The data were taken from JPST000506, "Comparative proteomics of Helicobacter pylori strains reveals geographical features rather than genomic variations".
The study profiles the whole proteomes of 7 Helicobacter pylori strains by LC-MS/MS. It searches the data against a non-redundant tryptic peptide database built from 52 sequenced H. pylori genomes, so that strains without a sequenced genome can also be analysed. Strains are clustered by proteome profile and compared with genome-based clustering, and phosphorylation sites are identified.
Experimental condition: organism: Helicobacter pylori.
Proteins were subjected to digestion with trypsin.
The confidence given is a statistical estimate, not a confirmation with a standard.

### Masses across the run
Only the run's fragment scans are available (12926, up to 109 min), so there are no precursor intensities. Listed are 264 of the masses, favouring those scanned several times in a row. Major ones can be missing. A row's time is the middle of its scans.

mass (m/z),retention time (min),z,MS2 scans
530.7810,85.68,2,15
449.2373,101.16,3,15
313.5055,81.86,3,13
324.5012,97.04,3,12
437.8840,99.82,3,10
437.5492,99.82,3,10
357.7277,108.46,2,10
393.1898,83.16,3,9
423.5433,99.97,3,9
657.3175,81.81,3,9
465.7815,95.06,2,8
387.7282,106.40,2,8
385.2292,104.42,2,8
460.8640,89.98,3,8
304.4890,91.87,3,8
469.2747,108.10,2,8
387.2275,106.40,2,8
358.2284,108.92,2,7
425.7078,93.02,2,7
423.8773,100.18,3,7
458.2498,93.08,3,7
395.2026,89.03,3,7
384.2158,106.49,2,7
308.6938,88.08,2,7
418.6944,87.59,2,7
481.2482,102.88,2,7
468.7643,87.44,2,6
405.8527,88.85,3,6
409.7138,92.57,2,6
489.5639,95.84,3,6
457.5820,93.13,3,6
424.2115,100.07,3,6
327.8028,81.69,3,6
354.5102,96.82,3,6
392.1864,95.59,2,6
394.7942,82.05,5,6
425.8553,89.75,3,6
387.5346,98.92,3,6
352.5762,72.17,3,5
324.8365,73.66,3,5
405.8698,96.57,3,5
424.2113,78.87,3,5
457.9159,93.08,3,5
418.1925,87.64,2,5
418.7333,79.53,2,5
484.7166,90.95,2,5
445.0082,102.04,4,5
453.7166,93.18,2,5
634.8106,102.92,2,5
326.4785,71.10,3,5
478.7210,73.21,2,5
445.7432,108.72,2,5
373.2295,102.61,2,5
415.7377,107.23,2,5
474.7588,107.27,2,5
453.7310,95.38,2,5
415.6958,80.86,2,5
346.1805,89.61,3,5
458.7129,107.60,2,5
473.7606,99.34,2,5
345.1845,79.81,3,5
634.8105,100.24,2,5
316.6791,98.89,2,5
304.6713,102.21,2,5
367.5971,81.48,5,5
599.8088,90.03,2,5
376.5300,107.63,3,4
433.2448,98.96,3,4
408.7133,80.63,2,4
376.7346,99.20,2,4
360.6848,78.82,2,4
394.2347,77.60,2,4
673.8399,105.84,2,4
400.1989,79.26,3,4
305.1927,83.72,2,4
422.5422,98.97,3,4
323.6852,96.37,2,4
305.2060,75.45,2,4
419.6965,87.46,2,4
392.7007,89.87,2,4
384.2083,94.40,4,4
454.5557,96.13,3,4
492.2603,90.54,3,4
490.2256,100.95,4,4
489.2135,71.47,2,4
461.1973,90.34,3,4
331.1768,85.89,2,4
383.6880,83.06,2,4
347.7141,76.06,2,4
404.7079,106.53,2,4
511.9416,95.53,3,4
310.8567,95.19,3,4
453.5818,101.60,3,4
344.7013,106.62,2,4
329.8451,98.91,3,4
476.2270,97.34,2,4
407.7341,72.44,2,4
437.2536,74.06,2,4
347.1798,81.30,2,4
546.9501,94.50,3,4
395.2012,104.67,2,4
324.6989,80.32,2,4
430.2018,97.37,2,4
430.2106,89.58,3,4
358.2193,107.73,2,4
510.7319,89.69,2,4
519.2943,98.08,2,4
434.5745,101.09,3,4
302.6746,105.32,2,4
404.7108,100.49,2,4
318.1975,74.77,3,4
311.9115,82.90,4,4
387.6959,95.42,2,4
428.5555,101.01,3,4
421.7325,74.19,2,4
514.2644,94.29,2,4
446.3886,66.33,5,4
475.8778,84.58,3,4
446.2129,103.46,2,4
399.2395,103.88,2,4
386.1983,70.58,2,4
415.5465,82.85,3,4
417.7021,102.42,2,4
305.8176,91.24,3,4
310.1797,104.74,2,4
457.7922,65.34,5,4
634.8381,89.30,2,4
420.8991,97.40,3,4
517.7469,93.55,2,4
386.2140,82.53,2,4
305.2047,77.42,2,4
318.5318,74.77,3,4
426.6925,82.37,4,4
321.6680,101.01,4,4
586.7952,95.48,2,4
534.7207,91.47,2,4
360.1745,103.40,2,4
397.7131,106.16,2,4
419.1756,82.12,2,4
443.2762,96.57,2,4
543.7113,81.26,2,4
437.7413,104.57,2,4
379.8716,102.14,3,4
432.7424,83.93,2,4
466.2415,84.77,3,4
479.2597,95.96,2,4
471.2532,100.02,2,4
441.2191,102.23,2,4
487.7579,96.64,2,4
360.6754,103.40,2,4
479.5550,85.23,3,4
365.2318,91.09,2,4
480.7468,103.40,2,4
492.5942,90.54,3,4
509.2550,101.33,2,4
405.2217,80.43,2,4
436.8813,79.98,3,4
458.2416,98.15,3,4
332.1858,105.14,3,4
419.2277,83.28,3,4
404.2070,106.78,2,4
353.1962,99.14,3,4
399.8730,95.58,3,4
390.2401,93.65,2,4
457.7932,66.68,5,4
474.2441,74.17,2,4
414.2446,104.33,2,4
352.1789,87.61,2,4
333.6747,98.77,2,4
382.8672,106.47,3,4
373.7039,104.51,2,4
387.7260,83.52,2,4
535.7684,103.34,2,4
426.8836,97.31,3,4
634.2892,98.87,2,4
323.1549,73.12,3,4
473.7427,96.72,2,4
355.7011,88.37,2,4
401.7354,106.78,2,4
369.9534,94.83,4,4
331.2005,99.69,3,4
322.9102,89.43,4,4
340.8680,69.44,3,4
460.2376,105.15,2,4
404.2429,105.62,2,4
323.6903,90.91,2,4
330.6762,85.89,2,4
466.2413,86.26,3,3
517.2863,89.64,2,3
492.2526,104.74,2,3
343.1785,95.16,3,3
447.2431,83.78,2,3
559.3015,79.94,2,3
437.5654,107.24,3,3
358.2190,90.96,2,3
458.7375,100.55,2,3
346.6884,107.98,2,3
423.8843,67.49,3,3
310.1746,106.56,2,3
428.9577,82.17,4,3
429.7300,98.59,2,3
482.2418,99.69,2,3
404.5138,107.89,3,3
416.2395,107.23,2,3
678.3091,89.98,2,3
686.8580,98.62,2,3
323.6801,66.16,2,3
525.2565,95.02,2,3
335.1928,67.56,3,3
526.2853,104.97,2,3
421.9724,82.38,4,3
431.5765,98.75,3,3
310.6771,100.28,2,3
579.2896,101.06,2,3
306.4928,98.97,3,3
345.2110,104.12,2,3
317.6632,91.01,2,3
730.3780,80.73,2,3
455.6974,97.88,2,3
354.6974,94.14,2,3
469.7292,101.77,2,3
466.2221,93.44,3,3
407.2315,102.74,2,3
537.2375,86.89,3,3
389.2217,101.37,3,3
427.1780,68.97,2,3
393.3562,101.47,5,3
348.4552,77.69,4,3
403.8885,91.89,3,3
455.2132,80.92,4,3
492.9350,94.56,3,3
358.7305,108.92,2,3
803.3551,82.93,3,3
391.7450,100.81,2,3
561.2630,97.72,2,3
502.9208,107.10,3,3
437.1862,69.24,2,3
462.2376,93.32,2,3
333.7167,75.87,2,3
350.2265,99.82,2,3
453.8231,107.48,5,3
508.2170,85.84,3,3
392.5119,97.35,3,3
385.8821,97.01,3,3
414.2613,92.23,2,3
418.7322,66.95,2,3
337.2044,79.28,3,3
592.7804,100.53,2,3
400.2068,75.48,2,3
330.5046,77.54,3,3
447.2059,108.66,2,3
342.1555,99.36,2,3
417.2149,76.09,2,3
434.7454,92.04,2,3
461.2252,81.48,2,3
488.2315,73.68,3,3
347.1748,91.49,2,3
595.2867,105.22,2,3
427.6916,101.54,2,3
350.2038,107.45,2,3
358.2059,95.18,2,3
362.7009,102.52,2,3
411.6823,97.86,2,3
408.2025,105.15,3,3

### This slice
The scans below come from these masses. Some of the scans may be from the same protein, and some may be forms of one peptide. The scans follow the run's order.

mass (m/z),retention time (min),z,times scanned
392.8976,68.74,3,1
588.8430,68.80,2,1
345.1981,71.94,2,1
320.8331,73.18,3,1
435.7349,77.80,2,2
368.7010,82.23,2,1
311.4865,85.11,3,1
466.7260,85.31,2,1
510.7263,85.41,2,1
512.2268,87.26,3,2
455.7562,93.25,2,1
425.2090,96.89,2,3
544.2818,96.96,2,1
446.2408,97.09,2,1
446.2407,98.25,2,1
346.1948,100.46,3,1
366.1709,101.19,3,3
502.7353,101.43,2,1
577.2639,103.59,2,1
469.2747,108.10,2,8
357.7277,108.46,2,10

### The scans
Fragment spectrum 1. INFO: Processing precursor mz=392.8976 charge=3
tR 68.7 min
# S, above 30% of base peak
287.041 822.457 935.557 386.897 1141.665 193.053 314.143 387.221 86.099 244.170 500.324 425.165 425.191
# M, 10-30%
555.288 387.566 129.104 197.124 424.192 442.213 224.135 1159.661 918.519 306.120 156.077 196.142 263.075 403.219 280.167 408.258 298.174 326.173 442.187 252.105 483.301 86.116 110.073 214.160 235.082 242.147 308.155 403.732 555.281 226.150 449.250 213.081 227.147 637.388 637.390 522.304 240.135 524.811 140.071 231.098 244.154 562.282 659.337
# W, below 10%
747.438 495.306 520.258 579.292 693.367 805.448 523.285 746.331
Best match: QLIANHQKPK [99%]
Source protein: Potassium channel protein (kch, A0A377RLP7)
Peak identities: 86.099 is immonium L/I | 110.073 is immonium H | 129.104 is y1-H2O | 224.135 is b2-H2O | 242.147 is b2 | 244.170 is y2 | 386.897 is prec-H2O(3+) | 387.221 is prec-NH3(3+) | 403.219 is b7(2+) | 408.258 is b4-H2O | 483.301 is y4-NH3 | 500.324 is y4 | 522.304 is b5-H2O | 523.285 is b5-NH3 | 524.811 is y9(2+) | 637.388 is y5 | 822.457 is y7 | 918.519 is y8-NH3 | 935.557 is y8

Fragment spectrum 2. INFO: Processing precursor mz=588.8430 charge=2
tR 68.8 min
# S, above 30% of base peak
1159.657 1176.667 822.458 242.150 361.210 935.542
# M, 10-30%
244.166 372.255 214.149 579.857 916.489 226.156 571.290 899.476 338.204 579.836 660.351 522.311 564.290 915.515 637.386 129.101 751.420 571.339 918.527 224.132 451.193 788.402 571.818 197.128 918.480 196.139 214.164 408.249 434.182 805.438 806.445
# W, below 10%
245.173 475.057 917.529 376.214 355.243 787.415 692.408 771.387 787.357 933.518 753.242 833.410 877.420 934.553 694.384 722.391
The same neutral mass as scan 1, at another charge and at about the same time. Recurring here: scan 1's b2, y2, y7 and y8.
Best match: QLIANHQKPK [99%]
Source protein: Potassium channel protein (kch, A0A377RLP7)
Peak identities: 129.101 is y1-H2O | 226.156 is y2-H2O | 242.150 is b2 | 244.166 is y2 | 338.204 is b3-NH3 | 372.255 is y3 | 376.214 is y6(2+) | 579.836 is prec-H2O(2+) | 660.351 is b6-NH3 | 751.420 is y6 | 787.415 is b7-H2O | 788.402 is b7-NH3 | 805.438 is b7 | 806.445 is b7 isotope | 822.458 is y7 | 915.515 is b8-H2O | 916.489 is b8-NH3 | 933.518 is b8 | 935.542 is y8

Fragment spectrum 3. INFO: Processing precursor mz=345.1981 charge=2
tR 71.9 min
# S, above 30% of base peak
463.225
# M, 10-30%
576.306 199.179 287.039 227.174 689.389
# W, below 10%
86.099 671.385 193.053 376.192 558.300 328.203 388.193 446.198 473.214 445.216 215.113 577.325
Best match: ILSGSRG [99%]
Source protein: a variant or close relative of Lipoprotein (DD776_04525, A0A2A6Z654)
Peak identities: 86.099 is immonium L/I | 199.179 is a2 | 215.113 is y2-NH3 | 227.174 is b2 | 376.192 is y4 | 388.193 is int SGSR | 445.216 is y5-H2O | 446.198 is y5-NH3 | 463.225 is y5 | 558.300 is y6-H2O | 576.306 is y6 | 689.389 is prec

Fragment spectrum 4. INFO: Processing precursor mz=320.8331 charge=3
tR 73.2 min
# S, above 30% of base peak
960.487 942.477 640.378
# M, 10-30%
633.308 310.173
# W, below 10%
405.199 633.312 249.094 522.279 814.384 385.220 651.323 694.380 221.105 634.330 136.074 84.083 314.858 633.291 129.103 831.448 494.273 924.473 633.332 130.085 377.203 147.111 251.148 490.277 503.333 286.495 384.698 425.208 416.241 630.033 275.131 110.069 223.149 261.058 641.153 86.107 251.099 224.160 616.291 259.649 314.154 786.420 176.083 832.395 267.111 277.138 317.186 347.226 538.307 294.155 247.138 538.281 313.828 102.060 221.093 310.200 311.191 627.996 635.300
Best match: EHRIDYK [99%]
Source protein: Threonine--tRNA ligase (thrS, P56071)
Peak identities: 110.069 is immonium H | 129.103 is y1-H2O | 130.085 is y1-NH3 | 136.074 is immonium Y | 147.111 is y1 | 249.094 is b2-H2O | 259.649 is b4-H2O(2+) | 267.111 is b2 | 310.173 is y2 | 405.199 is b3-H2O | 425.208 is y3 | 538.281 is y4 | 633.312 is b5-H2O | 651.323 is b5 | 694.380 is y5 | 814.384 is b6 | 831.448 is y6 | 960.487 is prec

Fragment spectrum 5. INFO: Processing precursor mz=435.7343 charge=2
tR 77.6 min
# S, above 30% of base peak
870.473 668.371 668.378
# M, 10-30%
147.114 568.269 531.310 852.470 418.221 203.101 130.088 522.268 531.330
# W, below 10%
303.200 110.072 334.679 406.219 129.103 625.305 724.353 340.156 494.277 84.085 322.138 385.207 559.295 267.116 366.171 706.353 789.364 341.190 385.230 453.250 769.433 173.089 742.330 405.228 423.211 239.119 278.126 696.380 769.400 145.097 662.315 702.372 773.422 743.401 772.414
Best match: TTHLDGVK [99%]
Source protein: Polyprenyl synthetase family protein (F7218_04520, A0A7K1P0C9)
Peak identities: 110.072 is immonium H | 130.088 is y1-NH3 | 147.114 is y1 | 203.101 is b2 | 303.200 is y3 | 340.156 is b3 | 385.207 is y7(2+) | 418.221 is y4 | 453.250 is b4 | 531.310 is y5 | 568.269 is b5 | 625.305 is b6 | 668.371 is y6 | 706.353 is b7-H2O | 724.353 is b7 | 769.433 is y7

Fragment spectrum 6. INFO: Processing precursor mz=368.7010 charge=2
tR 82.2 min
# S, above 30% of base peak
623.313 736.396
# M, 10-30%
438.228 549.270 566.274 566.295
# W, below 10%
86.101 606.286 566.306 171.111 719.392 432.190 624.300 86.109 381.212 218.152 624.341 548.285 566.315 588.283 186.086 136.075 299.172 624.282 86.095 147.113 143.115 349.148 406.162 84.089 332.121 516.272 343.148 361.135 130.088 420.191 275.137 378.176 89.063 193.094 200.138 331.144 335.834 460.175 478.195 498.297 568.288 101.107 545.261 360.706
Best match: LGQGYAK [99%]
Source protein: Proline--tRNA ligase (proS, A0A496JFF8)
Peak identities: 86.095 is immonium L/I | 101.107 is immonium K | 130.088 is y1-NH3 | 136.075 is immonium Y | 147.113 is y1 | 171.111 is b2 | 186.086 is int GQ | 200.138 is y2-H2O | 218.152 is y2 | 275.137 is y5-NH3(2+) | 299.172 is b3 | 349.148 is int QGY | 381.212 is y3 | 438.228 is y4 | 549.270 is y5-NH3 | 566.295 is y5 | 606.286 is y6-NH3 | 623.313 is y6 | 736.396 is prec

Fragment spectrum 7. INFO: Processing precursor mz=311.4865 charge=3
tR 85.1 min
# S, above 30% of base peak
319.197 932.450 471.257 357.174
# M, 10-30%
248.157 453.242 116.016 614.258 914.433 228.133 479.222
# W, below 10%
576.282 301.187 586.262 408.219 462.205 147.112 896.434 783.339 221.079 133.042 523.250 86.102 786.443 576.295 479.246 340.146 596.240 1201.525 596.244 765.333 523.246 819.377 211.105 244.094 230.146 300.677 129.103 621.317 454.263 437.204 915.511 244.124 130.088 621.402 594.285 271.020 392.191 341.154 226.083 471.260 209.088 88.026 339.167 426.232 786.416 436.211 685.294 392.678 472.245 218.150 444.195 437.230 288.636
Best match: LNEPC[Carbamidomethyl]ATK [99%]
Source protein: Outer membrane protein (F7218_06630, A0A7K1P1F7)
Peak identities: 129.103 is y1-H2O | 130.088 is y1-NH3 | 133.042 is immonium C(cam) | 147.112 is y1 | 211.105 is b2-NH3 | 228.133 is b2 | 230.146 is y2-H2O | 248.157 is y2 | 301.187 is y3-H2O | 319.197 is y3 | 339.167 is b3-H2O | 340.146 is b3-NH3 | 357.174 is b3 | 436.211 is b4-H2O | 437.204 is b4-NH3 | 462.205 is y4-NH3 | 479.222 is y4 | 576.282 is y5 | 586.262 is a5 | 596.244 is b5-H2O | 614.258 is b5 | 685.294 is b6 | 819.377 is y7 | 932.450 is prec

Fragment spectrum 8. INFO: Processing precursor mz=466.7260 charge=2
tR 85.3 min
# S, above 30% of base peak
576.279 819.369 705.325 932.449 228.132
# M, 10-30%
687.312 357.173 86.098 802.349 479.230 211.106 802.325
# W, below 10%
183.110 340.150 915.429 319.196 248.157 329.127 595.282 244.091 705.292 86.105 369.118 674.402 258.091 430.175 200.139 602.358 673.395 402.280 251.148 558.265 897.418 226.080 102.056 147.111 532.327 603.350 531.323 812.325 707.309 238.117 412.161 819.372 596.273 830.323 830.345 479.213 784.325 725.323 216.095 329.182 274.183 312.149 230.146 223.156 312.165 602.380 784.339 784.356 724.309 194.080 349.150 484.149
The same neutral mass as scan 7, at another charge and at about the same time. Recurring here: that scan's b2, b3, y1, y2, y3, y4, y5 and y7.
Best match: LNEPC[Carbamidomethyl]ATK [99%]
Source protein: Outer membrane protein (F7218_06630, A0A7K1P1F7)
Peak identities: 86.098 is immonium L/I | 102.056 is immonium E | 147.111 is y1 | 200.139 is a2 | 211.106 is b2-NH3 | 216.095 is int NE-CO | 226.080 is int NE-H2O | 228.132 is b2 | 230.146 is y2-H2O | 244.091 is int NE | 248.157 is y2 | 258.091 is int PC[Carbamidomethyl] | 319.196 is y3 | 329.127 is int PC[Carbamidomethyl]A | 329.182 is a3 | 340.150 is b3-NH3 | 357.173 is b3 | 430.175 is int PC[Carbamidomethyl]AT | 479.230 is y4 | 558.265 is y5-H2O | 576.279 is y5 | 687.312 is y6-H2O | 705.325 is y6 | 802.349 is y7-NH3 | 819.369 is y7 | 932.449 is prec
Further peaks fit a co-eluting peptide: HLTNEEAAEVRK, 3+, precursor 466.24. Ions: 251.148 is b2 | 402.280 is y3 | 531.323 is y4 | 595.282 is b5 | 602.358 is y5 | 673.395 is y6

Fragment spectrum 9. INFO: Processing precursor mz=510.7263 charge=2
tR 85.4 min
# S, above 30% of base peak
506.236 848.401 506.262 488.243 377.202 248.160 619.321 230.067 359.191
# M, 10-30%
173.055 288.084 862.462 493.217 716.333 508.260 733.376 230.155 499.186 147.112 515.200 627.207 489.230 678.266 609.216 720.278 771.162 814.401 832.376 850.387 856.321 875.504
Best match: GDDNLEETK [99%]
Source protein: Proline--tRNA ligase (proS, A0A496JFF8)
Peak identities: 147.112 is y1 | 173.055 is b2 | 248.160 is y2 | 288.084 is b3 | 359.191 is y3-H2O | 377.202 is y3 | 488.243 is y4-H2O | 515.200 is b5 | 619.321 is y5 | 716.333 is y6-NH3 | 733.376 is y6 | 848.401 is y7 | 856.321 is b8-H2O

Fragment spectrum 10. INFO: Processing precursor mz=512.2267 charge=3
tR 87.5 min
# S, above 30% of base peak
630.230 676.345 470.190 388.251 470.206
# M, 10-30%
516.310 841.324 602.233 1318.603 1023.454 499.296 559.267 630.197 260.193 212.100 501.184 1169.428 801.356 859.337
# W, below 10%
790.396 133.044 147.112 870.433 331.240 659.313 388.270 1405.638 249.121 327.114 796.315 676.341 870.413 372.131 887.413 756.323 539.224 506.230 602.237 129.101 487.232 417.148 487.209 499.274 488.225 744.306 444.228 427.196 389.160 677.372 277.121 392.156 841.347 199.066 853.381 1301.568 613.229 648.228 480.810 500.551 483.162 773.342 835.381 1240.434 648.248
Best match: ESDRC[Carbamidomethyl]PNC[Carbamidomethyl]QGALK [99%]
Source protein: a variant or close relative of Proline--tRNA ligase (proS, A0A496JFF8)
Peak identities: 129.101 is y1-H2O | 133.044 is immonium C(cam) | 147.112 is y1 | 260.193 is y2 | 331.240 is y3 | 388.251 is y4 | 444.228 is y8(2+) | 470.206 is b4-H2O | 499.296 is y5-NH3 | 501.184 is b8-H2O(2+) | 506.230 is prec-H2O(3+) | 516.310 is y5 | 630.230 is b5-H2O | 648.248 is b5 | 659.313 is y6-NH3 | 676.345 is y6 | 790.396 is y7 | 841.324 is b7-H2O | 859.337 is b7 | 870.413 is y8-NH3 | 1301.568 is y11-NH3 | 1318.603 is y11 | 1405.638 is y12

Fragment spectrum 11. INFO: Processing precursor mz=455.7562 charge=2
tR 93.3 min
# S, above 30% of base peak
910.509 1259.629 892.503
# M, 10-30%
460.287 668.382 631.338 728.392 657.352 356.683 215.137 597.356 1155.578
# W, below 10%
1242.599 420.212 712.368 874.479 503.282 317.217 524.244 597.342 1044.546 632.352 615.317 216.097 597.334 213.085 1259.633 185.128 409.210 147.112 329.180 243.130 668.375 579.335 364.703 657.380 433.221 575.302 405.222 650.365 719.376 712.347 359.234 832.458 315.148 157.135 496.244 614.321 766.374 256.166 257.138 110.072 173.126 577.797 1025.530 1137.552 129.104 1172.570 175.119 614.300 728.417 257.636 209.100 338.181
Best match: ELAHTAIR [98%]
Source protein: Cysteine desulfurase IscS (iscS, Q9ZML2)
Peak identities: 110.072 is immonium H | 175.119 is y1 | 215.137 is a2 | 243.130 is b2 | 359.234 is y3 | 433.221 is b4-H2O | 460.287 is y4 | 579.335 is y5-H2O | 597.342 is y5 | 650.365 is y6-H2O | 668.382 is y6 | 910.509 is prec

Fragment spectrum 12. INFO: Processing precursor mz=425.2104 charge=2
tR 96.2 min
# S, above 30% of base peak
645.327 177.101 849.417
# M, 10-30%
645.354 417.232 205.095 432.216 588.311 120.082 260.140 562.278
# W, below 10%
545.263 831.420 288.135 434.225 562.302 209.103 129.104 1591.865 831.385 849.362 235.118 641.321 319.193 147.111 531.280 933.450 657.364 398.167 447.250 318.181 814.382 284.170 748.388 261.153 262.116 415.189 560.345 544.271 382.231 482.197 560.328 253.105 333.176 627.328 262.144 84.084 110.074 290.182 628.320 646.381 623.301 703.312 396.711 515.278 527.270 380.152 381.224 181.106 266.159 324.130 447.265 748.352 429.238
Best match: GFGGVNGNK [99%]
Source protein: HipA-like C-terminal domain-containing protein (AM496_00180, A0ABD4B8W6)
Peak identities: 120.082 is immonium F | 147.111 is y1 | 177.101 is a2 | 205.095 is b2 | 261.153 is y2 | 262.116 is b3 | 318.181 is y3 | 415.189 is y4-NH3 | 432.216 is y4 | 531.280 is y5 | 588.311 is y6 | 645.327 is y7 | 703.312 is b8 | 849.417 is prec

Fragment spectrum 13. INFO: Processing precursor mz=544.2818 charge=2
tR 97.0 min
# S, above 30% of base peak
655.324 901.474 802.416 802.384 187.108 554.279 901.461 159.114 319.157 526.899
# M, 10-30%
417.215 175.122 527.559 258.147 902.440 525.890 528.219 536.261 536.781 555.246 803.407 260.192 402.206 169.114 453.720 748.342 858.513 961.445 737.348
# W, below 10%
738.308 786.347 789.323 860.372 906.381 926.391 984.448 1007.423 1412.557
Best match: SVVFTHNQR [99%]
Source protein: Bifunctional diaminohydroxyphosphoribosylaminopyrimidine deaminase/5-amino-6-(5-phosphoribosylamino)uracil reductase (HGK51_07285, A0ABD7CE54)
Peak identities: 159.114 is a2 | 175.122 is y1 | 187.108 is b2 | 319.157 is y5-H2O(2+) | 417.215 is y3 | 554.279 is y4 | 655.324 is y5 | 802.384 is y6 | 901.461 is y7

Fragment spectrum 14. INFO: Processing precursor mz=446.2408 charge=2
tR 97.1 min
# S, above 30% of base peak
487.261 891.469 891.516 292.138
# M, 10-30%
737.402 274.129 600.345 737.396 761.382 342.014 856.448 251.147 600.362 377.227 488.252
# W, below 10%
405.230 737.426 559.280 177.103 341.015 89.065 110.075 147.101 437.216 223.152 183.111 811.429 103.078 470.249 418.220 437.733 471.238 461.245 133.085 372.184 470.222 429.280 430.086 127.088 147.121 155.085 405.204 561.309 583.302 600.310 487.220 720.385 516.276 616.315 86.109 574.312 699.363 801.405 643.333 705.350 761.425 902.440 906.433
Best match: GPHLPNTR [95%]
Source protein: Threonine--tRNA ligase (thrS, P56071)
Peak identities: 127.088 is a2 | 274.129 is b3-H2O | 292.138 is b3 | 377.227 is a4 | 405.230 is b4 | 437.733 is prec-NH3(2+) | 487.261 is y4 | 600.345 is y5 | 616.315 is b6 | 699.363 is b7-H2O | 720.385 is y6-NH3 | 737.402 is y6

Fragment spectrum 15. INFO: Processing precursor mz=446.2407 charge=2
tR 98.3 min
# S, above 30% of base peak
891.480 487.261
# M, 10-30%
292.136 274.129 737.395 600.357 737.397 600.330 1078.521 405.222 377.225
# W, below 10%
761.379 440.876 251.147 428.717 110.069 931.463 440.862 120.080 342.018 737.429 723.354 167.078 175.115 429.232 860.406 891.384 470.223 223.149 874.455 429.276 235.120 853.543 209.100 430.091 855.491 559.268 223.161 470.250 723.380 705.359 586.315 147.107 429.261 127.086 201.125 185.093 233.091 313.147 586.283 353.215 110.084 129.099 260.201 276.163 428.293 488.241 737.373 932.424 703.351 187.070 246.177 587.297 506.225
Same precursor as scan 14. Shared peaks include that scan's b3, b4, y4, y5 and y6.
Best match: GPHLPNTR [95%]
Source protein: Threonine--tRNA ligase (thrS, P56071)
Peak identities: 110.069 is immonium H | 127.086 is a2 | 175.115 is y1 | 274.129 is b3-H2O | 276.163 is y2 | 292.136 is b3 | 313.147 is int PNT | 377.225 is a4 | 405.222 is b4 | 470.223 is y4-NH3 | 487.261 is y4 | 600.357 is y5 | 737.397 is y6

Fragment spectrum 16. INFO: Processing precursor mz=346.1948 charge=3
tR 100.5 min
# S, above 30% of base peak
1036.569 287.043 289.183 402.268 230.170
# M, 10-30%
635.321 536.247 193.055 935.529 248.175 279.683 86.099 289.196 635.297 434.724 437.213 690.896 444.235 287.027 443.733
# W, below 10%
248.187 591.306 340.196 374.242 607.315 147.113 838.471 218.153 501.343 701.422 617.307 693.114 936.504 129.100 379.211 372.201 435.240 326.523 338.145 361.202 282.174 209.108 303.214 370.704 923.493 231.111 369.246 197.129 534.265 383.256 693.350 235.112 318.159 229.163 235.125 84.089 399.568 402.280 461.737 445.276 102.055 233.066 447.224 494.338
Best match: TPHAEVLAAK [99%]
Source protein: a variant or close relative of Bifunctional diaminohydroxyphosphoribosylaminopyrimidine deaminase/5-amino-6-(5-phosphoribosylamino)uracil reductase (HGK51_07285, A0ABD7CE54)
Peak identities: 86.099 is immonium L/I | 102.055 is immonium E | 147.113 is y1 | 218.153 is y2 | 289.183 is y3 | 318.159 is b6(2+) | 338.145 is int HAE | 340.196 is prec-H2O(3+) | 402.268 is y4 | 437.213 is int HAEV | 501.343 is y5 | 534.265 is int PHAEV | 536.247 is b5 | 617.307 is b6-H2O | 635.321 is b6 | 701.422 is y7 | 838.471 is y8 | 935.529 is y9

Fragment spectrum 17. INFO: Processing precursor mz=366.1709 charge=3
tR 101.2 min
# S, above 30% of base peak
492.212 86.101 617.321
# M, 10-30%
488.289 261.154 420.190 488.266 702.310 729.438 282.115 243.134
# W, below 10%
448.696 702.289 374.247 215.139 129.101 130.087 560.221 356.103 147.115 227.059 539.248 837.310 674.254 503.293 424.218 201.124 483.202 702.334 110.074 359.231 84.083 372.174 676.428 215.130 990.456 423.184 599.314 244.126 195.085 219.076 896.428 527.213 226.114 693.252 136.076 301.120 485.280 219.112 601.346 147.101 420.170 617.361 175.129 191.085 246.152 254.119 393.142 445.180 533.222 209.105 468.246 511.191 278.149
Best match: ISGHYDNYK [98%]
Source protein: Threonine--tRNA ligase (thrS, P56071)
Peak identities: 129.101 is y1-H2O | 130.087 is y1-NH3 | 136.076 is immonium Y | 147.115 is y1 | 201.124 is b2 | 393.142 is int YDN | 420.190 is y6(2+) | 424.218 is y3 | 445.180 is int SGHY | 448.696 is y7(2+) | 483.202 is y8-H2O(2+) | 492.212 is y8(2+) | 539.248 is y4 | 702.310 is y5

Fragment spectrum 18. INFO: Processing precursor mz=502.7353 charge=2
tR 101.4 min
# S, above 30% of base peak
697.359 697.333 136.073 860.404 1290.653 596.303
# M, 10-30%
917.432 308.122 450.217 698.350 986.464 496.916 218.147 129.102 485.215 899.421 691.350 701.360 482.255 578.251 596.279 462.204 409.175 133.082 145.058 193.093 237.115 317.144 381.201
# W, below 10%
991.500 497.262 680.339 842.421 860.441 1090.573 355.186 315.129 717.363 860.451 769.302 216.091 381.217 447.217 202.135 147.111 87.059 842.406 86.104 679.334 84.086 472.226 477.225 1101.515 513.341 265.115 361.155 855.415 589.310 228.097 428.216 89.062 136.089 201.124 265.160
Best match: SGYTNTYAK [99%]
Source protein: Cytosine-specific methyltransferase (F7218_07740, A0A7K1P1Y7)
Peak identities: 129.102 is y1-H2O | 136.073 is immonium Y | 145.058 is b2 | 147.111 is y1 | 201.124 is y2-NH3 | 218.147 is y2 | 265.115 is int YT | 308.122 is b3 | 317.144 is int TNT | 381.217 is y3 | 409.175 is b4 | 450.217 is y8-H2O(2+) | 482.255 is y4 | 596.303 is y5 | 679.334 is y6-H2O | 697.359 is y6 | 769.302 is b7-H2O | 842.406 is y7-H2O | 860.404 is y7 | 899.421 is y8-H2O | 917.432 is y8

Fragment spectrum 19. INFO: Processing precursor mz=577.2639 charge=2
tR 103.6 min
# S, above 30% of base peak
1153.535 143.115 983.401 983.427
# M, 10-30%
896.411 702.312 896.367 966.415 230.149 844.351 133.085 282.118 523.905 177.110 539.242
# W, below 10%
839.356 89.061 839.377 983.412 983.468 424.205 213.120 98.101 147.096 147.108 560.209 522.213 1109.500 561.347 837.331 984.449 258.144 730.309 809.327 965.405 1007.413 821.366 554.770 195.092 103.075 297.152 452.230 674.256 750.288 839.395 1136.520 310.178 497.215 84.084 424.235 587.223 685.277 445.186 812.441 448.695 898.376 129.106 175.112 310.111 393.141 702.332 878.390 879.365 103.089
Compared with scan 17, this peptide measures about 57.02 Da heavier. The peaks in common include scan 17's y4, y5 and y7(2+). Shifted by that mass: that scan's b2 to 258.144.
Best match: [Carbamidomethyl]-ISGHYDNYK [85%]
Source protein: Threonine--tRNA ligase (thrS, P56071)
Peak identities: 230.149 is a2 | 258.144 is b2 | 282.118 is int SGH | 297.152 is b3-H2O | 310.178 is y2 | 393.141 is int YDN | 448.695 is y7(2+) | 452.230 is b4 | 522.213 is y4-NH3 | 539.242 is y4 | 685.277 is y5-NH3 | 702.312 is y5 | 730.309 is b6 | 821.366 is y6-H2O | 839.377 is y6 | 844.351 is b7 | 878.390 is y7-H2O | 879.365 is y7-NH3 | 965.405 is y8-H2O | 983.427 is y8 | 1007.413 is b8

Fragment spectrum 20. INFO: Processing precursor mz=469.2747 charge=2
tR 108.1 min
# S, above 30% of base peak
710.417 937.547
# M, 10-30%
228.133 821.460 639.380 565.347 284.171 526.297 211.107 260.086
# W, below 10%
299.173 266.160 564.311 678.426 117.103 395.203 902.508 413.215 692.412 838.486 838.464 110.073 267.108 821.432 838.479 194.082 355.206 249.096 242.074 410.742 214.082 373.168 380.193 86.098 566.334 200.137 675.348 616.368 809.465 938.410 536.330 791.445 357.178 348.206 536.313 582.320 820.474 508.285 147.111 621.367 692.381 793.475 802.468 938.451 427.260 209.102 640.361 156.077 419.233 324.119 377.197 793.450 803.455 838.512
Best match: VQALLEHK [99%]
Source protein: Alanine--tRNA ligase (alaS, P56452)
Peak identities: 86.098 is immonium L/I | 110.073 is immonium H | 147.111 is y1 | 200.137 is a2 | 211.107 is b2-NH3 | 228.133 is b2 | 249.096 is int EH-H2O | 266.160 is y2-H2O | 267.108 is int EH | 284.171 is y2 | 299.173 is b3 | 380.193 is int LEH | 395.203 is y3-H2O | 410.742 is y7-H2O(2+) | 413.215 is y3 | 508.285 is y4-H2O | 526.297 is y4 | 621.367 is y5-H2O | 639.380 is y5 | 692.412 is y6-H2O | 710.417 is y6 | 791.445 is b7 | 820.474 is y7-H2O | 821.460 is y7-NH3 | 838.479 is y7 | 937.547 is prec

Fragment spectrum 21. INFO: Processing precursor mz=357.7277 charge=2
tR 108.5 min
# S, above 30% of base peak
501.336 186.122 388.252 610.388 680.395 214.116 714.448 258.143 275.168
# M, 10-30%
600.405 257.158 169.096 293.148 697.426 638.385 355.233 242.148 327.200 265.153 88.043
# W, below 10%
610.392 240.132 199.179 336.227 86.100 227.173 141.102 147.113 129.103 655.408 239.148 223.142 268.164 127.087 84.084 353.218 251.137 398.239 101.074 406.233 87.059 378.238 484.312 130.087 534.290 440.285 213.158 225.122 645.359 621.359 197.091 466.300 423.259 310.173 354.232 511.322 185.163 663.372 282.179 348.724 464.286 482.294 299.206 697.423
Best match: NVLGAIK [50%]
Source protein: L-serine dehydratase (sdaA, P56072), if the peptide is right
Peak identities: 129.103 is y1-H2O | 130.087 is y1-NH3 | 147.113 is y1 | 185.163 is int VL-CO | 186.122 is a2 | 197.091 is b2-NH3 | 213.158 is int VL | 214.116 is b2 | 242.148 is int LGA | 299.206 is a3 | 310.173 is b3-NH3 | 327.200 is b3 | 348.724 is prec-H2O(2+) | 355.233 is int LGAI | 388.252 is y4 | 484.312 is y5-NH3 | 501.336 is y5 | 600.405 is y6 | 714.448 is prec

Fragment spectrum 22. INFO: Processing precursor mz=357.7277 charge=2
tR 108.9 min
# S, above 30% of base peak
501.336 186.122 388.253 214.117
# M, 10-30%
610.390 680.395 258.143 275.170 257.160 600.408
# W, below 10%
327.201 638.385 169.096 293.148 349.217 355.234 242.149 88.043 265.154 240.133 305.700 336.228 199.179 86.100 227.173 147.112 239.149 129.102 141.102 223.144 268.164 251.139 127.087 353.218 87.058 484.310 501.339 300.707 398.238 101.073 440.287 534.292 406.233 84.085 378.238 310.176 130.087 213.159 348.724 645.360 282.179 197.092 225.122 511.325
Best match: NVLGAIK [55%]
Source protein: L-serine dehydratase (sdaA, P56072), if the peptide is right
Peak identities: 129.102 is y1-H2O | 130.087 is y1-NH3 | 147.112 is y1 | 186.122 is a2 | 197.092 is b2-NH3 | 214.117 is b2 | 242.149 is int LGA | 300.707 is y6(2+) | 310.176 is b3-NH3 | 327.201 is b3 | 348.724 is prec-H2O(2+) | 349.217 is prec-NH3(2+) | 355.234 is int LGAI | 388.253 is y4 | 484.310 is y5-NH3 | 501.339 is y5 | 600.408 is y6

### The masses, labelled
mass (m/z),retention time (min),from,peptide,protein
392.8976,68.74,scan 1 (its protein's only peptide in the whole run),QLIANHQKPK,kch (rests on one peptide)
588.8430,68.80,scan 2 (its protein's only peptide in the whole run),QLIANHQKPK,kch (rests on one peptide)
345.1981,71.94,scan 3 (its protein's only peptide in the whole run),ILSGSRG,a variant or close relative of Lipoprotein (A0A2A6Z654) (rests on one peptide)
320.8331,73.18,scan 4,EHRIDYK,thrS
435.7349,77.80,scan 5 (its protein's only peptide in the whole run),TTHLDGVK,Polyprenyl synthetase family protein (A0A7K1P0C9) (rests on one peptide)
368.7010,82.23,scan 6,LGQGYAK,proS
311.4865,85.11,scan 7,LNEPC[Carbamidomethyl]ATK,Outer membrane protein (A0A7K1P1F7)
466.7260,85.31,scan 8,LNEPC[Carbamidomethyl]ATK,Outer membrane protein (A0A7K1P1F7)
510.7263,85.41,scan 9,GDDNLEETK,proS
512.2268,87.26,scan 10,ESDRC[Carbamidomethyl]PNC[Carbamidomethyl]QGALK,a variant or close relative of proS
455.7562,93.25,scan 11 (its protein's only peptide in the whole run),ELAHTAIR,iscS (rests on one peptide)
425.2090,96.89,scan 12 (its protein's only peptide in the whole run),GFGGVNGNK,HipA-like C-terminal domain-containing protein (A0ABD4B8W6) (rests on one peptide)
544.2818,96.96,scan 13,SVVFTHNQR,Bifunctional diaminohydroxyphosphoribosylaminopyrimidine deaminase/5-amino-6-(5-phosphoribosylamino)uracil reductase (A0ABD7CE54)
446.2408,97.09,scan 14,GPHLPNTR,thrS
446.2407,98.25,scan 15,GPHLPNTR,thrS
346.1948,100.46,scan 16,TPHAEVLAAK,a variant or close relative of Bifunctional diaminohydroxyphosphoribosylaminopyrimidine deaminase/5-amino-6-(5-phosphoribosylamino)uracil reductase (A0ABD7CE54)
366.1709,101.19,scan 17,ISGHYDNYK,thrS
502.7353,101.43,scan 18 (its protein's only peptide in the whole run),SGYTNTYAK,Cytosine-specific methyltransferase (A0A7K1P1Y7) (rests on one peptide)
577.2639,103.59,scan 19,[Carbamidomethyl]-ISGHYDNYK,thrS
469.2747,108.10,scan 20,VQALLEHK,alaS
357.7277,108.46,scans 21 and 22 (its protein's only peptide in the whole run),NVLGAIK (uncertain),"sdaA, if the peptide is right (rests on one peptide)"

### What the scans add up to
- Scans 4, 14, 15, 17 and 19: 3 peptides of Threonine--tRNA ligase (thrS, P56071). These scans cover residues 159-166, 282-290 and 422-428 of its 612 residues.
- Scans 6, 9 and 10: 3 peptides of Proline--tRNA ligase (proS, A0A496JFF8) or of its close relatives.
- Scans 13 and 16: 2 peptides of Bifunctional diaminohydroxyphosphoribosylaminopyrimidine deaminase/5-amino-6-(5-phosphoribosylamino)uracil reductase (HGK51_07285, A0ABD7CE54) or of its close relatives.